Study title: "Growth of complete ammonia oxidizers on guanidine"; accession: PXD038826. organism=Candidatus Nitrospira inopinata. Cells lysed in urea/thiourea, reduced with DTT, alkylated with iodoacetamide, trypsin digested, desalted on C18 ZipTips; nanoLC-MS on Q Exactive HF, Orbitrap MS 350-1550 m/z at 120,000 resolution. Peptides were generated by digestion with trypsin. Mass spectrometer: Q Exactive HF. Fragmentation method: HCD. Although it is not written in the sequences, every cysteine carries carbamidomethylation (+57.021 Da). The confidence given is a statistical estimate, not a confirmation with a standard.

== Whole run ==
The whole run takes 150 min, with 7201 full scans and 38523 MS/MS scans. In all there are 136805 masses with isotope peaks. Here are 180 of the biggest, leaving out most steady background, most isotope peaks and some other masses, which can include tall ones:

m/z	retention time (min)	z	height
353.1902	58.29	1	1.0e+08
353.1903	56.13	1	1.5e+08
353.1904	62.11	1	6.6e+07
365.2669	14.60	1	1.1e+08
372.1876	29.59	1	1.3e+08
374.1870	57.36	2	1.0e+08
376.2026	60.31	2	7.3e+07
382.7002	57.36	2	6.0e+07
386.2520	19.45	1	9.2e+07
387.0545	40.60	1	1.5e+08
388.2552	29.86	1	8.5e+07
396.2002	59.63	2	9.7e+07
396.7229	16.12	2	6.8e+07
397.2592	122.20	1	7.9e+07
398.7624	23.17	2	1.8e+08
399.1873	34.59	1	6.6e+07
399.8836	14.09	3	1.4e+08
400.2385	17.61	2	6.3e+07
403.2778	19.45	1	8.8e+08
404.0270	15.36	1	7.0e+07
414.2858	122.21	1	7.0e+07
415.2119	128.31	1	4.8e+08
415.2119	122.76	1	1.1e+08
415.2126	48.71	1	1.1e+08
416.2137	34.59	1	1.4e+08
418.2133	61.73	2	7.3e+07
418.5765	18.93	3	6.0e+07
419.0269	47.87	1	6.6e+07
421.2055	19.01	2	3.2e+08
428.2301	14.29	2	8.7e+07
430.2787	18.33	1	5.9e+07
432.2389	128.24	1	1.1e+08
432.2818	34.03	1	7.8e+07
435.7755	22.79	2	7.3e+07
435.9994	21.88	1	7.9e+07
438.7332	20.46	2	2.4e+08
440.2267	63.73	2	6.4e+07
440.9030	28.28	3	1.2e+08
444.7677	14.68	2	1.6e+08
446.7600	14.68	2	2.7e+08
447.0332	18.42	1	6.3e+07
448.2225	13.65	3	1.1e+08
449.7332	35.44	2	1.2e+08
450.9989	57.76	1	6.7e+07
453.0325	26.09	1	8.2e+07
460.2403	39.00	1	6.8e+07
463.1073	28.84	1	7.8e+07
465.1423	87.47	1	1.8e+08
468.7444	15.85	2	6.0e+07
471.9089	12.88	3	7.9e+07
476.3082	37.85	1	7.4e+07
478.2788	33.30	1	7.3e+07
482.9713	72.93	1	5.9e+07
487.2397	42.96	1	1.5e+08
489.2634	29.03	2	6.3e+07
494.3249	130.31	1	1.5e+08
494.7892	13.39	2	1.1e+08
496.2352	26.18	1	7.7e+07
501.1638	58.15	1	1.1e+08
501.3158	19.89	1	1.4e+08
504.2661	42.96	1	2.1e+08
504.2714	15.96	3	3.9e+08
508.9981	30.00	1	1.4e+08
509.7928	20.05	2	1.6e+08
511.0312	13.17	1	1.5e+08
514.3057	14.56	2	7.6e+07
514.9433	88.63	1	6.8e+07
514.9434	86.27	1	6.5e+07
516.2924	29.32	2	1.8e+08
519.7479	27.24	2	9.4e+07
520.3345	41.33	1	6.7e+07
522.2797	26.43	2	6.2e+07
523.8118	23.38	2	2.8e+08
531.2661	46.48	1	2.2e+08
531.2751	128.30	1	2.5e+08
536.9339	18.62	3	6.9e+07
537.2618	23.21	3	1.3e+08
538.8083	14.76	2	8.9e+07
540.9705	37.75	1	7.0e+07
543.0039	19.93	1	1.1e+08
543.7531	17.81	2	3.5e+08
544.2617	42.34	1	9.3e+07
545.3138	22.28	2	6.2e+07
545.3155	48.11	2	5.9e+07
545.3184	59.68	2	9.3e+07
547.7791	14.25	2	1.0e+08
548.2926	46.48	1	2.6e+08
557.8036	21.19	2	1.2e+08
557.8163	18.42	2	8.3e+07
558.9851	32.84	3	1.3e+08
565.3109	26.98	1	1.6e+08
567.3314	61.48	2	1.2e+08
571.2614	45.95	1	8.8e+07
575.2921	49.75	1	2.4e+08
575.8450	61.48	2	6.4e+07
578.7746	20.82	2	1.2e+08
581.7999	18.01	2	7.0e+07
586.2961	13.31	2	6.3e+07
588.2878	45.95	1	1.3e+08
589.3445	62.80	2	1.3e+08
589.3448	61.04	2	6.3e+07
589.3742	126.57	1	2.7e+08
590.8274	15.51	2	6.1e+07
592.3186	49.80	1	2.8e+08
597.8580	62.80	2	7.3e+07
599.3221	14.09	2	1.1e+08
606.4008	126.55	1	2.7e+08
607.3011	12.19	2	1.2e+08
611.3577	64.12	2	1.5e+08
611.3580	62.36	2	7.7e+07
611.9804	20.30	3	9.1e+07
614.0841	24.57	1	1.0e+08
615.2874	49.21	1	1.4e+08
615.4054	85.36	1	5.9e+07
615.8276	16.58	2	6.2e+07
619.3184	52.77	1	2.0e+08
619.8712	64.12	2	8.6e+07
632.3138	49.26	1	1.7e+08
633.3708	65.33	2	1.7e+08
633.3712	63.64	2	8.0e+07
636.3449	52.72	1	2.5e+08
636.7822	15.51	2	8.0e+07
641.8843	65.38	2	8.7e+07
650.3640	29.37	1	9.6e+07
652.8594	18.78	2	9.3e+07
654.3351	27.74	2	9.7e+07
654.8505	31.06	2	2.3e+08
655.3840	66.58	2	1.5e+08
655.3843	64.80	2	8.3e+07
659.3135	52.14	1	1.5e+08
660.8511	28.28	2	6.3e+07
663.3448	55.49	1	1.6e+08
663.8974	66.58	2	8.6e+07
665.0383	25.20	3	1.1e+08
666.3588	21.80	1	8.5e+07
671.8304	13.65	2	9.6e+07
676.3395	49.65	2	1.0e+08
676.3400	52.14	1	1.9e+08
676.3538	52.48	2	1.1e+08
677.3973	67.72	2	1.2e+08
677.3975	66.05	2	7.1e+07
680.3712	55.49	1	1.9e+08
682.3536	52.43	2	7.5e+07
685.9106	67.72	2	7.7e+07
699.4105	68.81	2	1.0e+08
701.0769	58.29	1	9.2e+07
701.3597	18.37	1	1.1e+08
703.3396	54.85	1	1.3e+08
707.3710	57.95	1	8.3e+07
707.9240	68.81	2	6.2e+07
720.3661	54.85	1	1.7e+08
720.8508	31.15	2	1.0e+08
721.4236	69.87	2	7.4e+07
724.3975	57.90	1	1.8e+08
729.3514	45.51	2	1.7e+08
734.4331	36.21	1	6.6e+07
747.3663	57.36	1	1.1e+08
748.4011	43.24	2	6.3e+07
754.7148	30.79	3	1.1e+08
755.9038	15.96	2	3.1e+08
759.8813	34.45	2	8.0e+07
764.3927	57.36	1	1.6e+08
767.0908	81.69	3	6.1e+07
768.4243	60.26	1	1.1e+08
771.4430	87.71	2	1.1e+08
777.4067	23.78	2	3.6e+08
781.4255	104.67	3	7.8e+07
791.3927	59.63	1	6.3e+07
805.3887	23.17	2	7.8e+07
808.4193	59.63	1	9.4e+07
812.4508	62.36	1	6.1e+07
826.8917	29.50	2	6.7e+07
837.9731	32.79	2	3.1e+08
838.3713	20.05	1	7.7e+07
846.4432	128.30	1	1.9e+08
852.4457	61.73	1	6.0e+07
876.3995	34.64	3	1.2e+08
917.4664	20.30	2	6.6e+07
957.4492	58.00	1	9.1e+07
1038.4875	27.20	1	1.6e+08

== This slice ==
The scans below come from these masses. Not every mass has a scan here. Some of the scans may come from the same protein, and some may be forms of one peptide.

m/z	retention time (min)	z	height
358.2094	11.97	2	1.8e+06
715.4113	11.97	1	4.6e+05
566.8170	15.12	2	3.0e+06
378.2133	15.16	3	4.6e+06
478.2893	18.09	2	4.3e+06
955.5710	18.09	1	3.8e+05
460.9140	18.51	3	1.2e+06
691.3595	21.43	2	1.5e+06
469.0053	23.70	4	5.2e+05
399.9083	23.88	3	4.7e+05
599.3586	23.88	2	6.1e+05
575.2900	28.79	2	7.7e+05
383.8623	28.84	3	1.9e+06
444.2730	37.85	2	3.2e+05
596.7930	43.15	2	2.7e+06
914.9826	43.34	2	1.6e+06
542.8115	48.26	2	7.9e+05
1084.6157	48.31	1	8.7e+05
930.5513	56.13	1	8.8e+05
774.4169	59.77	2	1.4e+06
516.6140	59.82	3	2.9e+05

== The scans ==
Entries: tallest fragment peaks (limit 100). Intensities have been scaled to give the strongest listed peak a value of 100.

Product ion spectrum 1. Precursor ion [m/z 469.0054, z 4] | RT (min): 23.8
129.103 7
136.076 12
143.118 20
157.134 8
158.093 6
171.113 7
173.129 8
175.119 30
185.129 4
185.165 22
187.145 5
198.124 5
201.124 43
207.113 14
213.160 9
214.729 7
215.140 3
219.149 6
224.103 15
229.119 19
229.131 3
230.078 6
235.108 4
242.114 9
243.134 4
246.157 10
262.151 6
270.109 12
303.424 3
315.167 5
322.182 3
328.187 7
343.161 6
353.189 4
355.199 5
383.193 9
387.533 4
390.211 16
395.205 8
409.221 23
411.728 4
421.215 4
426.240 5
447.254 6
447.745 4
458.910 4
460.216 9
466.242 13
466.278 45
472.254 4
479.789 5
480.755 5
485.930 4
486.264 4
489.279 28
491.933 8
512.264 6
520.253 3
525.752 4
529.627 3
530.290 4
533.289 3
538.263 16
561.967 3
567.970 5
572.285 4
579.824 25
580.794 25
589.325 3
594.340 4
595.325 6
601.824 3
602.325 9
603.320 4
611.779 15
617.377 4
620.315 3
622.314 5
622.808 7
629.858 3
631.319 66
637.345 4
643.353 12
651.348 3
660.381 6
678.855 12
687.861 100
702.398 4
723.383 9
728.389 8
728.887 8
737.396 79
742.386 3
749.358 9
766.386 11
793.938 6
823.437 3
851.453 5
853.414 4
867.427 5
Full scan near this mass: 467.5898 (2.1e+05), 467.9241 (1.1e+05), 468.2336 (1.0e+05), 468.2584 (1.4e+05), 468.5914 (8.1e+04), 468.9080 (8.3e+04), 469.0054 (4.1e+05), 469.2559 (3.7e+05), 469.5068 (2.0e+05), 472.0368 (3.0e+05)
Proposed peptide: K[Carbamyl]DIVLTHRESIEYAR
Estimated confidence: 50%
Runners-up: [Carbamyl]-KDIVLTHRESIEYAR [35%]
Peak labels (first sequence): 687.861 y11++ | 737.396 y12++ | 631.319 y10++ | 201.124 int SI | 175.119 y1+ | 580.794 y9++ | 409.221 y3+ | 185.165 int IV-CO | 229.119 int DI | 538.263 y4+ | 207.113 int YA-CO | 270.109 b2-NH3+ | 136.076 imm Y | 678.855 y11-H2O++ | 246.157 y2+ | 213.160 int IV | 383.193 b3-NH3+ | 491.933 y12+++ | 728.887 y12-NH3++ | 728.389 y12-H2O++ | 173.129 int SI-CO | 622.808 y10-NH3++ | 328.187 int DIV | 512.264 y8++ | 158.093 y1-NH3+ | 793.938 y13++ | 622.314 y10-H2O++ | 567.970 y14+++ | 867.427 y7+ | 851.453 y14++ | 187.145 int LT-CO | 458.910 y11+++ | 572.285 y9-NH3++ | 603.320 b10-NH3++ | 235.108 int YA | 421.215 y10+++ | 243.134 int IE | 387.533 y9+++ | 520.253 y4-H2O+ | 215.140 int LT | 229.131 y2-NH3+ | 651.348 y5+ | 529.627 y13+++

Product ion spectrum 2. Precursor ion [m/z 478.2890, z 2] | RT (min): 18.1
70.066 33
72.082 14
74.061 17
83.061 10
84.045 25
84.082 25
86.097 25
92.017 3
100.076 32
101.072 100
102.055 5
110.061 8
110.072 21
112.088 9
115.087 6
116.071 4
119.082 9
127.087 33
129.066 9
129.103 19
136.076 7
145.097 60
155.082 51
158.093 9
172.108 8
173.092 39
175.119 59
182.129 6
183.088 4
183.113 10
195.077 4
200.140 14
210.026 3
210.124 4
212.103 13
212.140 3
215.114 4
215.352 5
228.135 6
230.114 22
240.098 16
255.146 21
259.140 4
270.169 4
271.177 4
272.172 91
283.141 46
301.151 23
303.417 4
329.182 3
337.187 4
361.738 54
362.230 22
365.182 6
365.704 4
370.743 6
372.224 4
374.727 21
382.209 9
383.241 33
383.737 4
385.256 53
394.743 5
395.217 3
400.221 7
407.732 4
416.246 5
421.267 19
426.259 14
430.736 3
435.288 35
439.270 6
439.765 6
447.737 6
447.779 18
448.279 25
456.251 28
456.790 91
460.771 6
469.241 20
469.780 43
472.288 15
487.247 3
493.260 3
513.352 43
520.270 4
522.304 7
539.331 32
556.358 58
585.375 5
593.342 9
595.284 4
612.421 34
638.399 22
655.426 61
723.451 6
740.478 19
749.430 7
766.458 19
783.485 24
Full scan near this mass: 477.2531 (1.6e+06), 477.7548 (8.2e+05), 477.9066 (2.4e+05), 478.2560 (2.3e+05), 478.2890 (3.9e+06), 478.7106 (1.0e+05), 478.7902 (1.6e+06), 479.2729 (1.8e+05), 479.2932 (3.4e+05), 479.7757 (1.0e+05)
Proposed peptide: ATQVK[Carbamyl]LPR
Estimated confidence: 90%
Peak labels: 101.072 imm Q | 272.172 y2+ | 655.426 y5+ | 145.097 a2+ | 175.119 y1+ | 556.358 y4+ | 385.256 y3+ | 155.082 b2-H2O+ | 283.141 b3-H2O+ | 469.780 parent-NH3++ | 173.092 b2+ | 70.066 imm P | 539.331 y4-NH3+ | 86.097 imm L/I | 84.045 imm Q-NH3 | 783.485 y6+ | 301.151 b3+ | 638.399 y5-NH3+ | 230.114 int TQ | 255.146 y2-NH3+ | 766.458 y6-NH3+ | 74.061 imm T | 72.082 imm V | 200.140 int QV-CO | 212.103 int TQ-H2O | 158.093 y1-NH3+ | 112.088 imm R-NH3 | 382.209 b4-H2O+ | 400.221 b4+ | 228.135 int QV | 372.224 a4+ | 383.737 y6-NH3++ | 271.177 int VK[Carbamyl] | 270.169 y4-NH3++ | 329.182 int TQV

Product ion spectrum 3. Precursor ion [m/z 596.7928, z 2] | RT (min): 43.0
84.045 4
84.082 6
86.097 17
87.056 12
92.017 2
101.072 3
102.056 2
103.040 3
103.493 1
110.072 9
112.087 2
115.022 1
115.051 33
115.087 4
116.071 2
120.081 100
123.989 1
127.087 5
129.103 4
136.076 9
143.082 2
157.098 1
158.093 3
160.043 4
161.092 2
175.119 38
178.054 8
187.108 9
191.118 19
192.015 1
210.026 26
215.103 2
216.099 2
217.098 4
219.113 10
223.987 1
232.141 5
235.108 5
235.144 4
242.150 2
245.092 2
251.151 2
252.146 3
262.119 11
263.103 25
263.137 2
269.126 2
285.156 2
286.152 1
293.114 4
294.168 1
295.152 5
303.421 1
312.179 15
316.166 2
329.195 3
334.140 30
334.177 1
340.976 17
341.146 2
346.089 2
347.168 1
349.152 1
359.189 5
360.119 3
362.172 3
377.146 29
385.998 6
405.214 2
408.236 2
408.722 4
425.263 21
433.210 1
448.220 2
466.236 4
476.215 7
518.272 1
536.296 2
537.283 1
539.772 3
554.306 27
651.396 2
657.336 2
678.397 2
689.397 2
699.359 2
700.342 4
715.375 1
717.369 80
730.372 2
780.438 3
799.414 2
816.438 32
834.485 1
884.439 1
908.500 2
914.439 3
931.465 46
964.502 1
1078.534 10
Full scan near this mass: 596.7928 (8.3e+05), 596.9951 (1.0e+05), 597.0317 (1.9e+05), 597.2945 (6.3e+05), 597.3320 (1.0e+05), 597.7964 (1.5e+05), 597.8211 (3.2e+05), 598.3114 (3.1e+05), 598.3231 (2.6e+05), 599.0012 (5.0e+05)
Proposed peptide: [Carbamyl]-AFDVYELHR
Estimated confidence: 90%
Peak labels: 120.081 imm F | 717.369 y5+ | 931.465 y7+ | 175.119 y1+ | 115.051 b1+ | 816.438 y6+ | 377.146 b3+ | 554.306 y4+ | 263.103 int FD | 425.263 y3+ | 86.097 imm L/I | 312.179 y2+ | 87.056 a1+ | 262.119 b2+ | 1078.534 y8+ | 110.072 imm H | 187.108 int DV-CO | 136.076 imm Y | 476.215 b4+ | 359.189 y5++ | 235.108 int FD-CO | 295.152 y2-NH3+ | 700.342 y5-NH3+ | 84.045 imm E-H2O | 408.722 y6++ | 293.114 int YE | 235.144 int VY-CO | 466.236 y7++ | 158.093 y1-NH3+ | 362.172 int FDV | 914.439 y7-NH3+ | 539.772 y8++ | 799.414 y6-NH3+ | 536.296 y4-H2O+ | 448.220 a4+ | 263.137 int VY | 102.056 imm E | 251.151 int LH | 408.236 y3-NH3+ | 699.359 y5-H2O+ | 215.103 int DV | 112.087 imm R-NH3 | 537.283 y4-NH3+ | 294.168 y2-H2O+ | 349.152 a3+

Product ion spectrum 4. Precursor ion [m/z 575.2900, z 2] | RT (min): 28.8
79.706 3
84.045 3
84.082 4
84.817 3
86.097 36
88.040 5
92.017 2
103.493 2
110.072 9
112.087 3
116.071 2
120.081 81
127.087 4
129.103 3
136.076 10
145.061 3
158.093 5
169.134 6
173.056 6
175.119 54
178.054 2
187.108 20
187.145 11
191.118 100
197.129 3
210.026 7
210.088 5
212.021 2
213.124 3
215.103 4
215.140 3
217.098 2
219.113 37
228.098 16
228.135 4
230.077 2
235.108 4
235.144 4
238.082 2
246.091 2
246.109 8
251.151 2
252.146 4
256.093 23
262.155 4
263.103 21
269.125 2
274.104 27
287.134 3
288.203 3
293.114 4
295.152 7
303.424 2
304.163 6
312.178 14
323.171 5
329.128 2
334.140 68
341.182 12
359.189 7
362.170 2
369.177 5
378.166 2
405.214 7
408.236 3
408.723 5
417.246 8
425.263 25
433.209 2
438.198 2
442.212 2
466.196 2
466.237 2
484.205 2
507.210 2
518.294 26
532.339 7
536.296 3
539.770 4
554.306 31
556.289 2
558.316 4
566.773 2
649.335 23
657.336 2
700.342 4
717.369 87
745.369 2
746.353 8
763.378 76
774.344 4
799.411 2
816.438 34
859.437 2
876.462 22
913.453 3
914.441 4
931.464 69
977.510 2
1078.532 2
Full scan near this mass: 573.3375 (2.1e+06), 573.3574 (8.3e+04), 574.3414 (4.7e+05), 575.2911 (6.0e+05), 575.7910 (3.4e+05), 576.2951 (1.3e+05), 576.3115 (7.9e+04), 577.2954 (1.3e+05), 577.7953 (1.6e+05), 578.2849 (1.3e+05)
Against scan 3, this peptide measures about 43.01 Da lighter. The peaks in common include that scan's y5+, y5++, y6+, y6++, y7+, y7++, y8+ and y8++. Shifted by that mass: scan 3's b2+ to 219.113, b3+ to 334.140, b4+ to 433.209.
Proposed peptide: AFDVYELHR
Estimated confidence: 99%
Peak labels: 191.118 a2+ | 717.369 y5+ | 120.081 imm F | 931.464 y7+ | 334.140 b3+ | 175.119 y1+ | 219.113 b2+ | 86.097 imm L/I | 816.438 y6+ | 554.306 y4+ | 425.263 y3+ | 263.103 int FD | 187.108 int DV-CO | 312.178 y2+ | 136.076 imm Y | 110.072 imm H | 405.214 a4+ | 359.189 y5++ | 295.152 y2-NH3+ | 408.723 y6++ | 158.093 y1-NH3+ | 88.040 imm D | 539.770 y8++ | 700.342 y5-NH3+ | 914.441 y7-NH3+ | 215.103 int DV | 235.108 int FD-CO | 293.114 int YE | 84.045 imm E-H2O | 913.453 y7-H2O+ | 408.236 y3-NH3+ | 112.087 imm R-NH3 | 536.296 y4-H2O+ | 466.237 y7++ | 433.209 b4+ | 362.170 int FDV | 1078.532 y8+ | 251.151 int LH | 378.166 int DVY | 799.411 y6-NH3+ | 507.210 int DVYE | 566.773 parent-NH3++

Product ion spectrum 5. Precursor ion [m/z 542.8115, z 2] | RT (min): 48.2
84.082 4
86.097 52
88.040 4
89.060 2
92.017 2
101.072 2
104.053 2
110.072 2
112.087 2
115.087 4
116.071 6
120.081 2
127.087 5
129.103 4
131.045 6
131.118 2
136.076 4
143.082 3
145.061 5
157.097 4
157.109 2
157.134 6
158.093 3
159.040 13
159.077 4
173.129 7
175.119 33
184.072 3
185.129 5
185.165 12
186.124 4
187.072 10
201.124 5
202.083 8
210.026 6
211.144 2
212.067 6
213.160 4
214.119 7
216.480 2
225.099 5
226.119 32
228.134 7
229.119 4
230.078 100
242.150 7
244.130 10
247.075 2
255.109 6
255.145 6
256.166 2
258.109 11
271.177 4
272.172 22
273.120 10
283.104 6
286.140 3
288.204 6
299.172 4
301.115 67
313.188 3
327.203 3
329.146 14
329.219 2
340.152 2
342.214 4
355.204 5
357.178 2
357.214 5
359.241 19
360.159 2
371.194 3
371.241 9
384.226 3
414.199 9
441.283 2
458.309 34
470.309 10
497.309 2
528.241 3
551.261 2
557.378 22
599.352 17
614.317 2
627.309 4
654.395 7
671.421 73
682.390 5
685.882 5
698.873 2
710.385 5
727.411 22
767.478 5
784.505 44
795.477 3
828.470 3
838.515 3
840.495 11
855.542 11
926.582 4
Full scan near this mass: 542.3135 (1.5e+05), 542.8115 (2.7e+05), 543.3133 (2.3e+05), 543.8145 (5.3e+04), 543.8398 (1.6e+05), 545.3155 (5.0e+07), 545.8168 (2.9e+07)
Proposed peptide: [Carbamyl]-DAALNVVAIR
Estimated confidence: 90%
Peak labels: 230.078 b2+ | 671.421 y6+ | 301.115 b3+ | 86.097 imm L/I | 784.505 y7+ | 458.309 y4+ | 175.119 y1+ | 557.378 y5+ | 359.241 y3+ | 159.040 b1+ | 855.542 y8+ | 273.120 a3+ | 414.199 b4+ | 202.083 a2+ | 214.119 int NV | 654.395 y6-NH3+ | 228.134 int LN | 157.134 int AL-CO | 131.045 a1+ | 283.104 b3-H2O+ | 288.204 y2+ | 212.067 b2-H2O+ | 767.478 y7-NH3+ | 185.129 int AL | 627.309 b6+ | 342.214 y3-NH3+ | 271.177 y2-NH3+ | 299.172 int ALN | 926.582 y9+ | 88.040 imm D | 186.124 int NV-CO | 115.087 int AA-CO | 384.226 int NVVA | 327.203 int LNV | 313.188 int NVV | 838.515 y8-NH3+ | 143.082 int AA | 158.093 y1-NH3+ | 528.241 b5+ | 256.166 int AAL | 441.283 y4-NH3+ | 112.087 imm R-NH3 | 157.109 y1-H2O+

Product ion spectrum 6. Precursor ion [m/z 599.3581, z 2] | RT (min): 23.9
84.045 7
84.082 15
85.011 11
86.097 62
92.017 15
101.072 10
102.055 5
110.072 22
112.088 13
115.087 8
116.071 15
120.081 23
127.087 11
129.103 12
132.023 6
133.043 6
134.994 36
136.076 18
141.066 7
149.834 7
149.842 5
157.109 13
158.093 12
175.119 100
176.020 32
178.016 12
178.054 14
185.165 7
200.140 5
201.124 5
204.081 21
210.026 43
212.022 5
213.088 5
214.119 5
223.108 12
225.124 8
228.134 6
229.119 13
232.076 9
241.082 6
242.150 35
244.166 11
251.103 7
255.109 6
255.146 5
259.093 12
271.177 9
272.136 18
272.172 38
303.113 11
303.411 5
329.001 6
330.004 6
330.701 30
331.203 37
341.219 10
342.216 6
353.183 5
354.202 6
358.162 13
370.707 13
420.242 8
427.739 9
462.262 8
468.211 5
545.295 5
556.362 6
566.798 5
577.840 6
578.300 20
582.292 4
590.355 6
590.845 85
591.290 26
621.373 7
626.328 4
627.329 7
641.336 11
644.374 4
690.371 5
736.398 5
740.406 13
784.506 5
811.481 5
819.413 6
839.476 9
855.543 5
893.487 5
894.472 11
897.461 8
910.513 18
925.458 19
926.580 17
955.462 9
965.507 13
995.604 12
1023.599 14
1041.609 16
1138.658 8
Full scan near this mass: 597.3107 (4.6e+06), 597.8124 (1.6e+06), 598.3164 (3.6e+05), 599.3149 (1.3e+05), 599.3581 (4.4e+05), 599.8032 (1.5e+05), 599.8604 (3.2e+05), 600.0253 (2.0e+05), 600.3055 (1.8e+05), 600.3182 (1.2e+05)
Relative to scan 5, the neutral mass is about 113.09 Da heavier. The peaks in common include that scan's y1+, y7+, y8+ and y9+. Moved by the same mass: that scan's b1+ to 272.136 (b2+ here), b5+ to 641.336 (b6+ here), b6+ to 740.406 (b7+ here).
Proposed peptide: RDAALNVVAIR
Estimated confidence: 99%
Peak labels: 175.119 y1+ | 590.845 parent-NH3++ | 86.097 imm L/I | 910.513 b9+ | 272.136 b2+ | 926.580 y9+ | 1041.609 y10+ | 1023.599 b10+ | 740.406 b7+ | 157.109 y1-H2O+ | 370.707 b7++ | 112.088 imm R-NH3 | 995.604 a10+ | 158.093 y1-NH3+ | 641.336 b6+ | 271.177 y2-NH3+ | 839.476 b8+ | 420.242 b8++ | 590.355 parent-H2O++ | 342.216 y3-NH3+ | 255.109 b2-NH3+ | 811.481 a8+ | 255.146 b5-H2O++ | 893.487 b9-NH3+ | 784.506 y7+ | 855.543 y8+

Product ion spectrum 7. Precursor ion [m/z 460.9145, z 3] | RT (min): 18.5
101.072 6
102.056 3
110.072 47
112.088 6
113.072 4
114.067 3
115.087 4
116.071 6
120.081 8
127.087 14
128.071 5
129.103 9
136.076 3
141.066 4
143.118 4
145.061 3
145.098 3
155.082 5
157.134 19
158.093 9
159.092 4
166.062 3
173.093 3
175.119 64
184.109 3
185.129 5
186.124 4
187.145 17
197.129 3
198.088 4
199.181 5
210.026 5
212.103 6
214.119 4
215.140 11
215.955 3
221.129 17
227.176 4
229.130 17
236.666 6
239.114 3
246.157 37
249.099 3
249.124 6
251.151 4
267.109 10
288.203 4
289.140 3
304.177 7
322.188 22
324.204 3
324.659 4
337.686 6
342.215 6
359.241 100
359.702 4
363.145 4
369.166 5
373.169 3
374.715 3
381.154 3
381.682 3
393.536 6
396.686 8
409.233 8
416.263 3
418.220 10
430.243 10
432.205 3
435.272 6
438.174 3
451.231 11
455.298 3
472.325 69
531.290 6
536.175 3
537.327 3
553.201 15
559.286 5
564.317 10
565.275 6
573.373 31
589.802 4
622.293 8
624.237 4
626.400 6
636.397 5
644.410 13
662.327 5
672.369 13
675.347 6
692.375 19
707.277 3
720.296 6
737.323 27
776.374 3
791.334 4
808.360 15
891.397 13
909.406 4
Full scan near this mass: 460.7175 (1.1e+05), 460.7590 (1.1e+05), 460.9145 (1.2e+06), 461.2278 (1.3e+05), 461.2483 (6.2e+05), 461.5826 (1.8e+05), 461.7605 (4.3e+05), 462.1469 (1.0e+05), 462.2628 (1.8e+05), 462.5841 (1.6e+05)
Proposed peptide: AIHENGDATLLAR
Estimated confidence: 99%
Peak labels: 359.241 y3+ | 472.325 y4+ | 175.119 y1+ | 110.072 imm H | 246.157 y2+ | 573.373 y5+ | 737.323 b7+ | 322.188 b3+ | 157.134 a2+ | 229.130 y2-NH3+ | 187.145 int TL-CO | 808.360 b8+ | 891.397 b9-H2O+ | 644.410 y6+ | 451.231 b4+ | 215.140 int TL | 267.109 int HE | 158.093 y1-NH3+ | 622.293 b6+ | 304.177 b3-H2O+ | 565.275 b5+ | 720.296 b7-NH3+ | 112.088 imm R-NH3 | 626.400 y6-H2O+ | 236.666 y4++ | 342.215 y3-NH3+ | 369.166 b7++ | 199.181 int LL-CO | 185.129 b2+ | 559.286 b11-H2O++ | 155.082 int AT-H2O | 909.406 b9+ | 791.334 b8-NH3+ | 363.145 int HEN-H2O | 251.151 int IH | 589.802 y11-H2O++ | 227.176 int LL | 173.093 int AT | 381.154 int HEN | 239.114 int HE-CO | 197.129 int TL-H2O | 249.099 int HE-H2O | 145.098 int AT-CO | 438.174 int HENG | 455.298 y4-NH3+ | 102.056 imm E

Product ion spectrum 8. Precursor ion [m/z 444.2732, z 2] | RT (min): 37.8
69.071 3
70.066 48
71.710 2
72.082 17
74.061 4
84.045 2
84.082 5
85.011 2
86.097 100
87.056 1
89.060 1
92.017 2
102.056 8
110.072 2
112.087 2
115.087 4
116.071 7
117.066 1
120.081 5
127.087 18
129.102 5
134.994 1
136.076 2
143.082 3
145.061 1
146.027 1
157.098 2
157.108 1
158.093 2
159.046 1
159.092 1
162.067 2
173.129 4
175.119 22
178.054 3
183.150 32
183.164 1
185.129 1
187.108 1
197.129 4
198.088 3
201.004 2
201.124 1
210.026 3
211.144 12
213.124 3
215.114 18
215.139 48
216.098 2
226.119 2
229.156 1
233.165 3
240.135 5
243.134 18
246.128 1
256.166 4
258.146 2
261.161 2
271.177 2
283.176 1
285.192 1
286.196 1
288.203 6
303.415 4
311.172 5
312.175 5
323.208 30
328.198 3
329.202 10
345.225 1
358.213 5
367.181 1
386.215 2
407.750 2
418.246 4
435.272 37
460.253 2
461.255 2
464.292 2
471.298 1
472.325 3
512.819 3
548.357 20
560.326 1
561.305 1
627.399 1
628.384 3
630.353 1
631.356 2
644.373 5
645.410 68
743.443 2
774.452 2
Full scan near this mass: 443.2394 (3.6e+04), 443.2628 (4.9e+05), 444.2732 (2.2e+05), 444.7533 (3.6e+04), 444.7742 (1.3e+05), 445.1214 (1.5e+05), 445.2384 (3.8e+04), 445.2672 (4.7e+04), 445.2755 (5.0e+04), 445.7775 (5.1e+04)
Proposed peptide: IEPIFLR
Estimated confidence: 99%
Peak labels: 86.097 imm L/I | 645.410 y5+ | 215.139 a2+ | 70.066 imm P | 435.272 y3+ | 183.150 int PI-CO | 323.208 y5++ | 175.119 y1+ | 548.357 y4+ | 243.134 b2+ | 211.144 int PI | 102.056 imm E | 288.203 y2+ | 358.213 int PIF | 120.081 imm F | 418.246 y3-NH3+ | 628.384 y5-NH3+ | 233.165 int IF-CO | 84.045 imm E-H2O | 271.177 y2-NH3+ | 261.161 int IF | 774.452 y6+ | 112.087 imm R-NH3 | 158.093 y1-NH3+ | 471.298 int PIFL | 157.108 y1-H2O+

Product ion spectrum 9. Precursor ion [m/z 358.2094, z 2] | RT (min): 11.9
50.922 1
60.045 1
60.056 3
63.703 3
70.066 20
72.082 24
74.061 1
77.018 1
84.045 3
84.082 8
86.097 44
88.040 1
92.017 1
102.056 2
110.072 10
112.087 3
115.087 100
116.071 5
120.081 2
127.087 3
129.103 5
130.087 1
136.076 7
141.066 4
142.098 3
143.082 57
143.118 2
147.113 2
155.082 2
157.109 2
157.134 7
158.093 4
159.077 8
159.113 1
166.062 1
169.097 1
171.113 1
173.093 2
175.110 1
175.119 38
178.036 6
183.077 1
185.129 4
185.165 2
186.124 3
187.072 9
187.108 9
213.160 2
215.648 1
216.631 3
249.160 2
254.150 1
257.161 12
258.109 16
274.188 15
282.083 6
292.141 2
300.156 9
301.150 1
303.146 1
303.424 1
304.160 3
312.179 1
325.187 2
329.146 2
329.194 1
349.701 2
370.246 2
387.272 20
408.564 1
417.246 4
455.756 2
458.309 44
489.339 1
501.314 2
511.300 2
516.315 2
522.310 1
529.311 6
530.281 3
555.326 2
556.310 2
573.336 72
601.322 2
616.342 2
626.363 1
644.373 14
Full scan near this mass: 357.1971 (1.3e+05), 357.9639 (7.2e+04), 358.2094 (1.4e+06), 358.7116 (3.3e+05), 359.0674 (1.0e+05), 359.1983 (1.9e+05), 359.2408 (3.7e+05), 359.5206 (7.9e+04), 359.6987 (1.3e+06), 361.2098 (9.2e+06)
Proposed peptide: AADAIVR
Estimated confidence: 90%
Runners-up: AADALVR [5%]
Peak labels (first sequence): 115.087 a2+ | 573.336 y5+ | 143.082 b2+ | 458.309 y4+ | 86.097 imm L/I | 175.119 y1+ | 72.082 imm V | 387.272 y3+ | 258.109 b3+ | 274.188 y2+ | 644.373 y6+ | 257.161 y2-NH3+ | 187.072 int AD | 300.156 int DAI | 159.077 int AD-CO | 157.134 int AI-CO | 185.129 int AI | 158.093 y1-NH3+ | 112.087 imm R-NH3 | 556.310 y5-NH3+ | 185.165 int IV-CO | 555.326 y5-H2O+ | 213.160 int IV | 157.109 y1-H2O+ | 329.146 b4+ | 370.246 y3-NH3+ | 626.363 y6-H2O+ | 88.040 imm D | 301.150 a4+

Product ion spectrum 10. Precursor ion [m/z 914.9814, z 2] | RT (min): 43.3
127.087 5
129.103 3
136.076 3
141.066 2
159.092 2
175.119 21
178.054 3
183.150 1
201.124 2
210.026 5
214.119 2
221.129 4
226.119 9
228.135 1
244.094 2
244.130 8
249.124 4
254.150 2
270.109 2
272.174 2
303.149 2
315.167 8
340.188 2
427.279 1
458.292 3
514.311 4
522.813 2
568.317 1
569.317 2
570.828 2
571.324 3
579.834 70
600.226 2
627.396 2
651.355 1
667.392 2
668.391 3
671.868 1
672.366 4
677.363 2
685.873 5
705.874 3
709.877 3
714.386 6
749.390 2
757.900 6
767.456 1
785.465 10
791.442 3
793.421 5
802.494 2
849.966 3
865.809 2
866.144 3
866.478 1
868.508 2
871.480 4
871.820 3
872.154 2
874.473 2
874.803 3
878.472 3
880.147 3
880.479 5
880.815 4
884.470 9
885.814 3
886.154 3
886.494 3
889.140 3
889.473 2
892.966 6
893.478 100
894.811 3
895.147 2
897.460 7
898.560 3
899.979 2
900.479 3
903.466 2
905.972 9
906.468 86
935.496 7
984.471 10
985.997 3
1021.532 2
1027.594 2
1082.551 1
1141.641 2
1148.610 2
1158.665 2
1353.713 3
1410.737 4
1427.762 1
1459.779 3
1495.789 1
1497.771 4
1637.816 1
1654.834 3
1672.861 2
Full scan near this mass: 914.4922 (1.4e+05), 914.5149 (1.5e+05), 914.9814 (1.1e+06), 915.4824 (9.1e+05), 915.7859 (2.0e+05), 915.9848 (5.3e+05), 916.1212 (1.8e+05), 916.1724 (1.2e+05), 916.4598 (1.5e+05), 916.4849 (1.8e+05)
Proposed peptide: [Carbamyl]-SLASGPDNEIGTLSLRR
Estimated confidence: 90%
Peak labels: 906.468 parent-NH3++ | 579.834 y10++ | 175.119 y1+ | 785.465 y7-NH3+ | 226.119 b2-H2O+ | 905.972 parent-H2O++ | 244.130 b2+ | 315.167 b3+ | 757.900 y14++ | 714.386 y13++ | 685.873 y12++ | 793.421 y15++ | 1497.771 y14-NH3+ | 1410.737 y13-NH3+ | 514.311 y4-NH3+ | 1353.713 y12-NH3+ | 849.966 y16++ | 458.292 y8++ | 571.324 y10-NH3++ | 1654.834 b16+ | 705.874 y13-NH3++ | 802.494 y7+ | 677.363 y12-NH3++ | 201.124 int LS | 570.828 y10-H2O++ | 749.390 y14-NH3++ | 1158.665 y10+ | 1141.641 y10-NH3+ | 522.813 y9++ | 244.094 int NE | 270.109 int GPD | 1027.594 y9-NH3+ | 627.396 y5-NH3+ | 427.279 y3-NH3+ | 1637.816 b16-NH3+ | 1427.762 y13+

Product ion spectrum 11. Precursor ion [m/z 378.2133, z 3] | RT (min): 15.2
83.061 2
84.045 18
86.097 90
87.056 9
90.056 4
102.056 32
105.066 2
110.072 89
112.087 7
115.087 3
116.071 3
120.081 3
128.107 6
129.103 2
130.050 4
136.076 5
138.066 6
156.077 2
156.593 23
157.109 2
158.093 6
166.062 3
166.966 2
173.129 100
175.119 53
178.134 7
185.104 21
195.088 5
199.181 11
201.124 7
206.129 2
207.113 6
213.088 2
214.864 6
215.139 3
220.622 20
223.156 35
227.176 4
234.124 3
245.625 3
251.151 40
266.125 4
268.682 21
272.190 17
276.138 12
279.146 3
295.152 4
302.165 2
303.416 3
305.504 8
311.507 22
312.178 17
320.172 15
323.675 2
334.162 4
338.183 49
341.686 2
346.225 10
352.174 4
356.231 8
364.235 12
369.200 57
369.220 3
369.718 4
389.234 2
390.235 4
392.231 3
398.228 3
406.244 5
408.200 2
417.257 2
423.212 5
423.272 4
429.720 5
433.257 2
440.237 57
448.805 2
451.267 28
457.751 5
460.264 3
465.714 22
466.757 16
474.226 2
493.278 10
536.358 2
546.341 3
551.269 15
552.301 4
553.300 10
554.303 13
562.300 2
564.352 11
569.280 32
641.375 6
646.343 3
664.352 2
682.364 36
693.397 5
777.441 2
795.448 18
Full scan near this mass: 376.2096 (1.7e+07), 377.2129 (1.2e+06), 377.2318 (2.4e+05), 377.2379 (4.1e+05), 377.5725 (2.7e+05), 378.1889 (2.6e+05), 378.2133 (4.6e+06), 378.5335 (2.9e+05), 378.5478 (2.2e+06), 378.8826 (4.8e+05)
Proposed peptide: SIHLLEAGHR
Estimated confidence: 99%
Peak labels: 173.129 a2+ | 86.097 imm L/I | 110.072 imm H | 369.200 y3+ | 440.237 y4+ | 175.119 y1+ | 338.183 b3+ | 251.151 int IH | 682.364 y6+ | 223.156 int IH-CO | 102.056 imm E | 569.280 y5+ | 451.267 b4+ | 156.593 y2++ | 311.507 y8+++ | 185.104 y3++ | 220.622 y4++ | 795.448 y7+ | 84.045 imm E-H2O | 312.178 y2+ | 466.757 y8++ | 320.172 b3-H2O+ | 551.269 y5-H2O+ | 364.235 int IHL | 276.138 y5-H2O++ | 564.352 b5+ | 199.181 int LL-CO | 493.278 int HLLE | 112.087 imm R-NH3 | 201.124 b2+ | 158.093 y1-NH3+ | 693.397 b6+ | 195.088 int GH | 423.212 y4-NH3+ | 457.751 y8-H2O++ | 295.152 y2-NH3+ | 227.176 int LL | 423.272 a4+ | 266.125 int AGH | 352.174 y3-NH3+ | 398.228 y7++ | 546.341 b5-H2O+ | 341.686 y6++ | 157.109 y1-H2O+ | 536.358 a5+ | 433.257 b4-H2O+ | 777.441 y7-H2O+ | 664.352 y6-H2O+

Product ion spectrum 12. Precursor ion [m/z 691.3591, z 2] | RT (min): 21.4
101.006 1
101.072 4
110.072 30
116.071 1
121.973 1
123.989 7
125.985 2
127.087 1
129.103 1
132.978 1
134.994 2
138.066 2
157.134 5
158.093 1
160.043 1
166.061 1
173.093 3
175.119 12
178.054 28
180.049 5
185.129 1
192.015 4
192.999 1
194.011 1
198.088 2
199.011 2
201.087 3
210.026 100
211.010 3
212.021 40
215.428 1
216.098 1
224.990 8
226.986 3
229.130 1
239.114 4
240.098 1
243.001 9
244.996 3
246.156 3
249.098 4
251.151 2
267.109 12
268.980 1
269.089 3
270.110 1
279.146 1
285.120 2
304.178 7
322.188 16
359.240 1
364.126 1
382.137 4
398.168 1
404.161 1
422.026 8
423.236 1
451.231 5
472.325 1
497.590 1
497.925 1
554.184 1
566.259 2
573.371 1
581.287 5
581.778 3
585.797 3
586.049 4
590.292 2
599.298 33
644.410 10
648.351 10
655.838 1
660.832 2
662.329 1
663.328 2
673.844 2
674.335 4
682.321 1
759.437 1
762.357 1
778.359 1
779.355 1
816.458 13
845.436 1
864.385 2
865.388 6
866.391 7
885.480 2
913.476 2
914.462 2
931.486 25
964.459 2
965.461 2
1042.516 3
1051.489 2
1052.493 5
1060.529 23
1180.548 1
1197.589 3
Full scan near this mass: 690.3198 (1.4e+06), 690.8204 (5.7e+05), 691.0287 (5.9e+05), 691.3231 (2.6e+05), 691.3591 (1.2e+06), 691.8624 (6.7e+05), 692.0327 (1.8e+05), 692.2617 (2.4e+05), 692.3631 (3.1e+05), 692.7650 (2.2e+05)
Against scan 7, the neutral mass is about 0.98 Da heavier. Recurring here: that scan's b3+, b4+, y1+, y2+, y3+, y4+, y5+ and y6+. Shifted by that mass: scan 7's b5+ to 566.259.
Proposed peptide: AIHEN[Deamidated]GDATLLAR
Estimated confidence: 99%
Peak labels: 599.298 y11++ | 110.072 imm H | 931.486 y9+ | 1060.529 y10+ | 322.188 b3+ | 816.458 y8+ | 175.119 y1+ | 644.410 y6+ | 304.178 b3-H2O+ | 157.134 a2+ | 451.231 b4+ | 382.137 int HEN[Deamidated] | 1042.516 y10-H2O+ | 246.156 y2+ | 1197.589 y11+ | 590.292 y11-H2O++ | 913.476 y9-H2O+ | 914.462 y9-NH3+ | 566.259 b5+ | 759.437 y7+ | 158.093 y1-NH3+ | 573.371 y5+ | 364.126 int HEN[Deamidated]-H2O | 423.236 a4+ | 185.129 b2+ | 359.240 y3+ | 472.325 y4+ | 655.838 y12++ | 229.130 y2-NH3+

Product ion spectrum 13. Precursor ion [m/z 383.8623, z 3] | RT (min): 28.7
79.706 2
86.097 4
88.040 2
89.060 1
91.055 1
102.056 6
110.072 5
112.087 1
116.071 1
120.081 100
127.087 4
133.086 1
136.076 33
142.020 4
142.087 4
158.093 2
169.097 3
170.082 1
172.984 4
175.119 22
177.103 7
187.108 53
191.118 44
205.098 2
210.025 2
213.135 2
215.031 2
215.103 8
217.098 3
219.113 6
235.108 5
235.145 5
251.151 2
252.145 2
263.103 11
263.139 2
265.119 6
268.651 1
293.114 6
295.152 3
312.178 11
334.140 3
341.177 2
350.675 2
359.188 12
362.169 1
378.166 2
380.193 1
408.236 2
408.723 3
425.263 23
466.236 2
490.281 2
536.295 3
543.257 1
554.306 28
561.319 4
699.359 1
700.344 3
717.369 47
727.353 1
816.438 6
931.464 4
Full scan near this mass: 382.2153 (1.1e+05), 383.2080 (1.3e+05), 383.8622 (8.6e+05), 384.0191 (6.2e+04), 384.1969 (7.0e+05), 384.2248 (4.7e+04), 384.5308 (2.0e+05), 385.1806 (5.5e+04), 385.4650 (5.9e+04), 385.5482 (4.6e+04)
The same neutral mass as scan 4, at another charge and at about the same time. The peaks in common include that scan's y3+, y4+, y5+, y5++, y6+, y6++, y7+ and y7++.
Proposed peptide: AFDVYELHR
Estimated confidence: 99%
Peak labels: 120.081 imm F | 187.108 int DV-CO | 717.369 y5+ | 191.118 a2+ | 136.076 imm Y | 554.306 y4+ | 425.263 y3+ | 175.119 y1+ | 359.188 y5++ | 263.103 int FD | 312.178 y2+ | 215.103 int DV | 293.114 int YE | 102.056 imm E | 219.113 b2+ | 265.119 int YE-CO | 816.438 y6+ | 110.072 imm H | 235.145 int VY-CO | 235.108 int FD-CO | 86.097 imm L/I | 931.464 y7+ | 295.152 y2-NH3+ | 536.295 y4-H2O+ | 700.344 y5-NH3+ | 334.140 b3+ | 408.723 y6++ | 213.135 y3++ | 350.675 y5-NH3++ | 378.166 int DVY | 408.236 y3-NH3+ | 263.139 int VY | 88.040 imm D | 158.093 y1-NH3+ | 466.236 y7++ | 251.151 int LH | 699.359 y5-H2O+ | 268.651 y4-H2O++ | 362.169 int FDV | 380.193 int ELH | 112.087 imm R-NH3 | 543.257 int YELH

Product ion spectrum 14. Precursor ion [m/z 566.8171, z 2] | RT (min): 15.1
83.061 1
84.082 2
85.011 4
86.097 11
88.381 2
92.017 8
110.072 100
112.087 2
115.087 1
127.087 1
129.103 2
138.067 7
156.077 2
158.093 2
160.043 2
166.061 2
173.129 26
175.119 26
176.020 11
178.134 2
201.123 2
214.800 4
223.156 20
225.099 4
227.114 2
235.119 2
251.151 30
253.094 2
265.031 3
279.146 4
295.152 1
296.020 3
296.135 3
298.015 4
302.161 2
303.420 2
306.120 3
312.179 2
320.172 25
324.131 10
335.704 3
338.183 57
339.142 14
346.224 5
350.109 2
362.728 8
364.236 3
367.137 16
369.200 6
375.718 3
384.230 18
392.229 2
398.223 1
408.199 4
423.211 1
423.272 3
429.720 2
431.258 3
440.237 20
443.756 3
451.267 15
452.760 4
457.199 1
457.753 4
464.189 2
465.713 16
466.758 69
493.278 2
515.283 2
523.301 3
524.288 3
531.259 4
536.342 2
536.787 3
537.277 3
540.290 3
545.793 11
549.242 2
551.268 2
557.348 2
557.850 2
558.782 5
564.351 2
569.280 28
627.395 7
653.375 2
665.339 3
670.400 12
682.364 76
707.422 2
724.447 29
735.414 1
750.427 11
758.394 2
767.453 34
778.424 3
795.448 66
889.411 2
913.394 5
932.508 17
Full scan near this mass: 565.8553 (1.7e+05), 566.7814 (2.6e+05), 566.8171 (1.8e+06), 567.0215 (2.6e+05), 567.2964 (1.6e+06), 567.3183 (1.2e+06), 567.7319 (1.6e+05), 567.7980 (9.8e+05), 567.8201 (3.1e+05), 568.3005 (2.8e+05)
Same neutral mass as scan 11, at another charge and at about the same time. The peaks in common include that scan's y2+, y3+, y4+, y5+, y6+, y7+, y7++ and y8++.
Proposed peptide: SIHLLEAGHR
Estimated confidence: 99%
Peak labels: 110.072 imm H | 682.364 y6+ | 466.758 y8++ | 795.448 y7+ | 338.183 b3+ | 251.151 int IH | 569.280 y5+ | 173.129 a2+ | 175.119 y1+ | 320.172 b3-H2O+ | 440.237 y4+ | 223.156 int IH-CO | 932.508 y8+ | 451.267 b4+ | 86.097 imm L/I | 369.200 y3+ | 457.753 y8-H2O++ | 423.272 a4+ | 364.236 int IHL | 778.424 y7-NH3+ | 665.339 y6-NH3+ | 523.301 y9++ | 551.268 y5-H2O+ | 201.123 b2+ | 493.278 int HLLE | 312.179 y2+ | 158.093 y1-NH3+ | 564.351 b5+ | 112.087 imm R-NH3 | 398.223 y7++ | 295.152 y2-NH3+ | 423.211 y4-NH3+

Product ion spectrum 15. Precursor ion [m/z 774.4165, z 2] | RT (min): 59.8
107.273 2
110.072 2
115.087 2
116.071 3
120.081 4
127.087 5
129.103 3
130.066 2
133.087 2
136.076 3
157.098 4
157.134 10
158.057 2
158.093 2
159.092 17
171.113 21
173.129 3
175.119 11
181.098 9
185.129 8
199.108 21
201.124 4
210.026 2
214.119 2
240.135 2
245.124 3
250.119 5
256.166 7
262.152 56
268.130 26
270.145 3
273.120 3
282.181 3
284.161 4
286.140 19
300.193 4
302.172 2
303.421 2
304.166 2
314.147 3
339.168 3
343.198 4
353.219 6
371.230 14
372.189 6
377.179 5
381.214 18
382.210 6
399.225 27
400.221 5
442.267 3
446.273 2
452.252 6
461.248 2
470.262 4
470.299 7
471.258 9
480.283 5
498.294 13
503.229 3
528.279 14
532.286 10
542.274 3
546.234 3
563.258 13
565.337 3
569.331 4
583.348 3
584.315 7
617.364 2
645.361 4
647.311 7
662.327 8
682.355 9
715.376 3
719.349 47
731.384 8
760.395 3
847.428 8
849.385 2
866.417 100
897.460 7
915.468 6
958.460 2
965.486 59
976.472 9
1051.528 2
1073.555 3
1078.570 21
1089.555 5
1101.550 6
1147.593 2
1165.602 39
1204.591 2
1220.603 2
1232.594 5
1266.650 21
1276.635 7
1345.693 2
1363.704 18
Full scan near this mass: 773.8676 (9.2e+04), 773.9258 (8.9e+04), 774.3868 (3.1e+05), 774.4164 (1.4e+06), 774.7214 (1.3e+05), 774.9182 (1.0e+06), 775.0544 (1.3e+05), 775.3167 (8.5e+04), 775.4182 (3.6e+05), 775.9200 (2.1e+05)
Proposed peptide: IAPTSLVFGVWDSR
Estimated confidence: 99%
Peak labels: 866.417 y7+ | 965.486 y8+ | 262.152 y2+ | 719.349 y6+ | 1165.602 y10+ | 399.225 int PTSL | 268.130 int PTS-H2O | 171.113 int PT-CO | 1266.650 y11+ | 1078.570 y9+ | 199.108 int PT | 286.140 int PTS | 1363.704 y12+ | 159.092 imm W | 498.294 int PTSLV | 563.258 y4+ | 175.119 y1+ | 157.134 a2+ | 682.355 y12++ | 181.098 int PT-H2O | 662.327 y5+ | 185.129 b2+ | 452.252 b5-H2O+ | 377.179 y3+ | 645.361 int PTSLVF | 470.262 b5+ | 120.081 imm F | 201.124 int SL | 284.161 int TSL-H2O | 300.193 int SLV | 157.098 int GV | 546.234 y4-NH3+ | 129.103 int GV-CO | 442.267 a5+ | 245.124 y2-NH3+ | 173.129 int SL-CO | 565.337 b6-H2O+ | 270.145 int APT | 282.181 b3+ | 583.348 b6+ | 158.093 y1-NH3+ | 849.385 y7-NH3+ | 1147.593 y10-H2O+ | 1345.693 y12-H2O+ | 304.166 int VFG | 302.172 int TSL

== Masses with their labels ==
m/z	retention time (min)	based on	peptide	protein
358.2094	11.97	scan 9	AADAIVR	csb
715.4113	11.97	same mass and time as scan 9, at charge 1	AADAIVR	csb
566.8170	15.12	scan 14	SIHLLEAGHR	csb
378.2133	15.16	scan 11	SIHLLEAGHR	csb
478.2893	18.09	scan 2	ATQVK[Carbamyl]LPR	csb
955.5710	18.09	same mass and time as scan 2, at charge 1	ATQVK[Carbamyl]LPR	csb
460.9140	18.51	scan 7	AIHENGDATLLAR	csb
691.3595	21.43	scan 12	AIHEN[Deamidated]GDATLLAR	csb
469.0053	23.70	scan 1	K[Carbamyl]DIVLTHRESIEYAR (site uncertain)	csb
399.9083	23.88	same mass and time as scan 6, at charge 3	RDAALNVVAIR	csb
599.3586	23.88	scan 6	RDAALNVVAIR	csb
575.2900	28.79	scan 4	AFDVYELHR	csb
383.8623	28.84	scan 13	AFDVYELHR	csb
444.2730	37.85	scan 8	IEPIFLR	csb
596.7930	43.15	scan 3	[Carbamyl]-AFDVYELHR	csb
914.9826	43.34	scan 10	[Carbamyl]-SLASGPDNEIGTLSLRR	csb
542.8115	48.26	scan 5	[Carbamyl]-DAALNVVAIR	csb
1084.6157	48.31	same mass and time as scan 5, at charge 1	[Carbamyl]-DAALNVVAIR	csb
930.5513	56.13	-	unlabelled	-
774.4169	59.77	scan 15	IAPTSLVFGVWDSR	csb
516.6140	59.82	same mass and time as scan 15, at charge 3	IAPTSLVFGVWDSR	csb

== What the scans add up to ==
- Scans 1, 2, 3, 4, 5, 6, 7, 8, 9, 10, 11, 12, 13, 14 and 15: 11 peptides of CRISPR-associated protein Csb1 (csb, A0A0S4KVR9, Candidatus Nitrospira). These scans cover residues 73-79, 101-117, 131-165, 173-181, 231-258 and 302-316 of its 387 residues.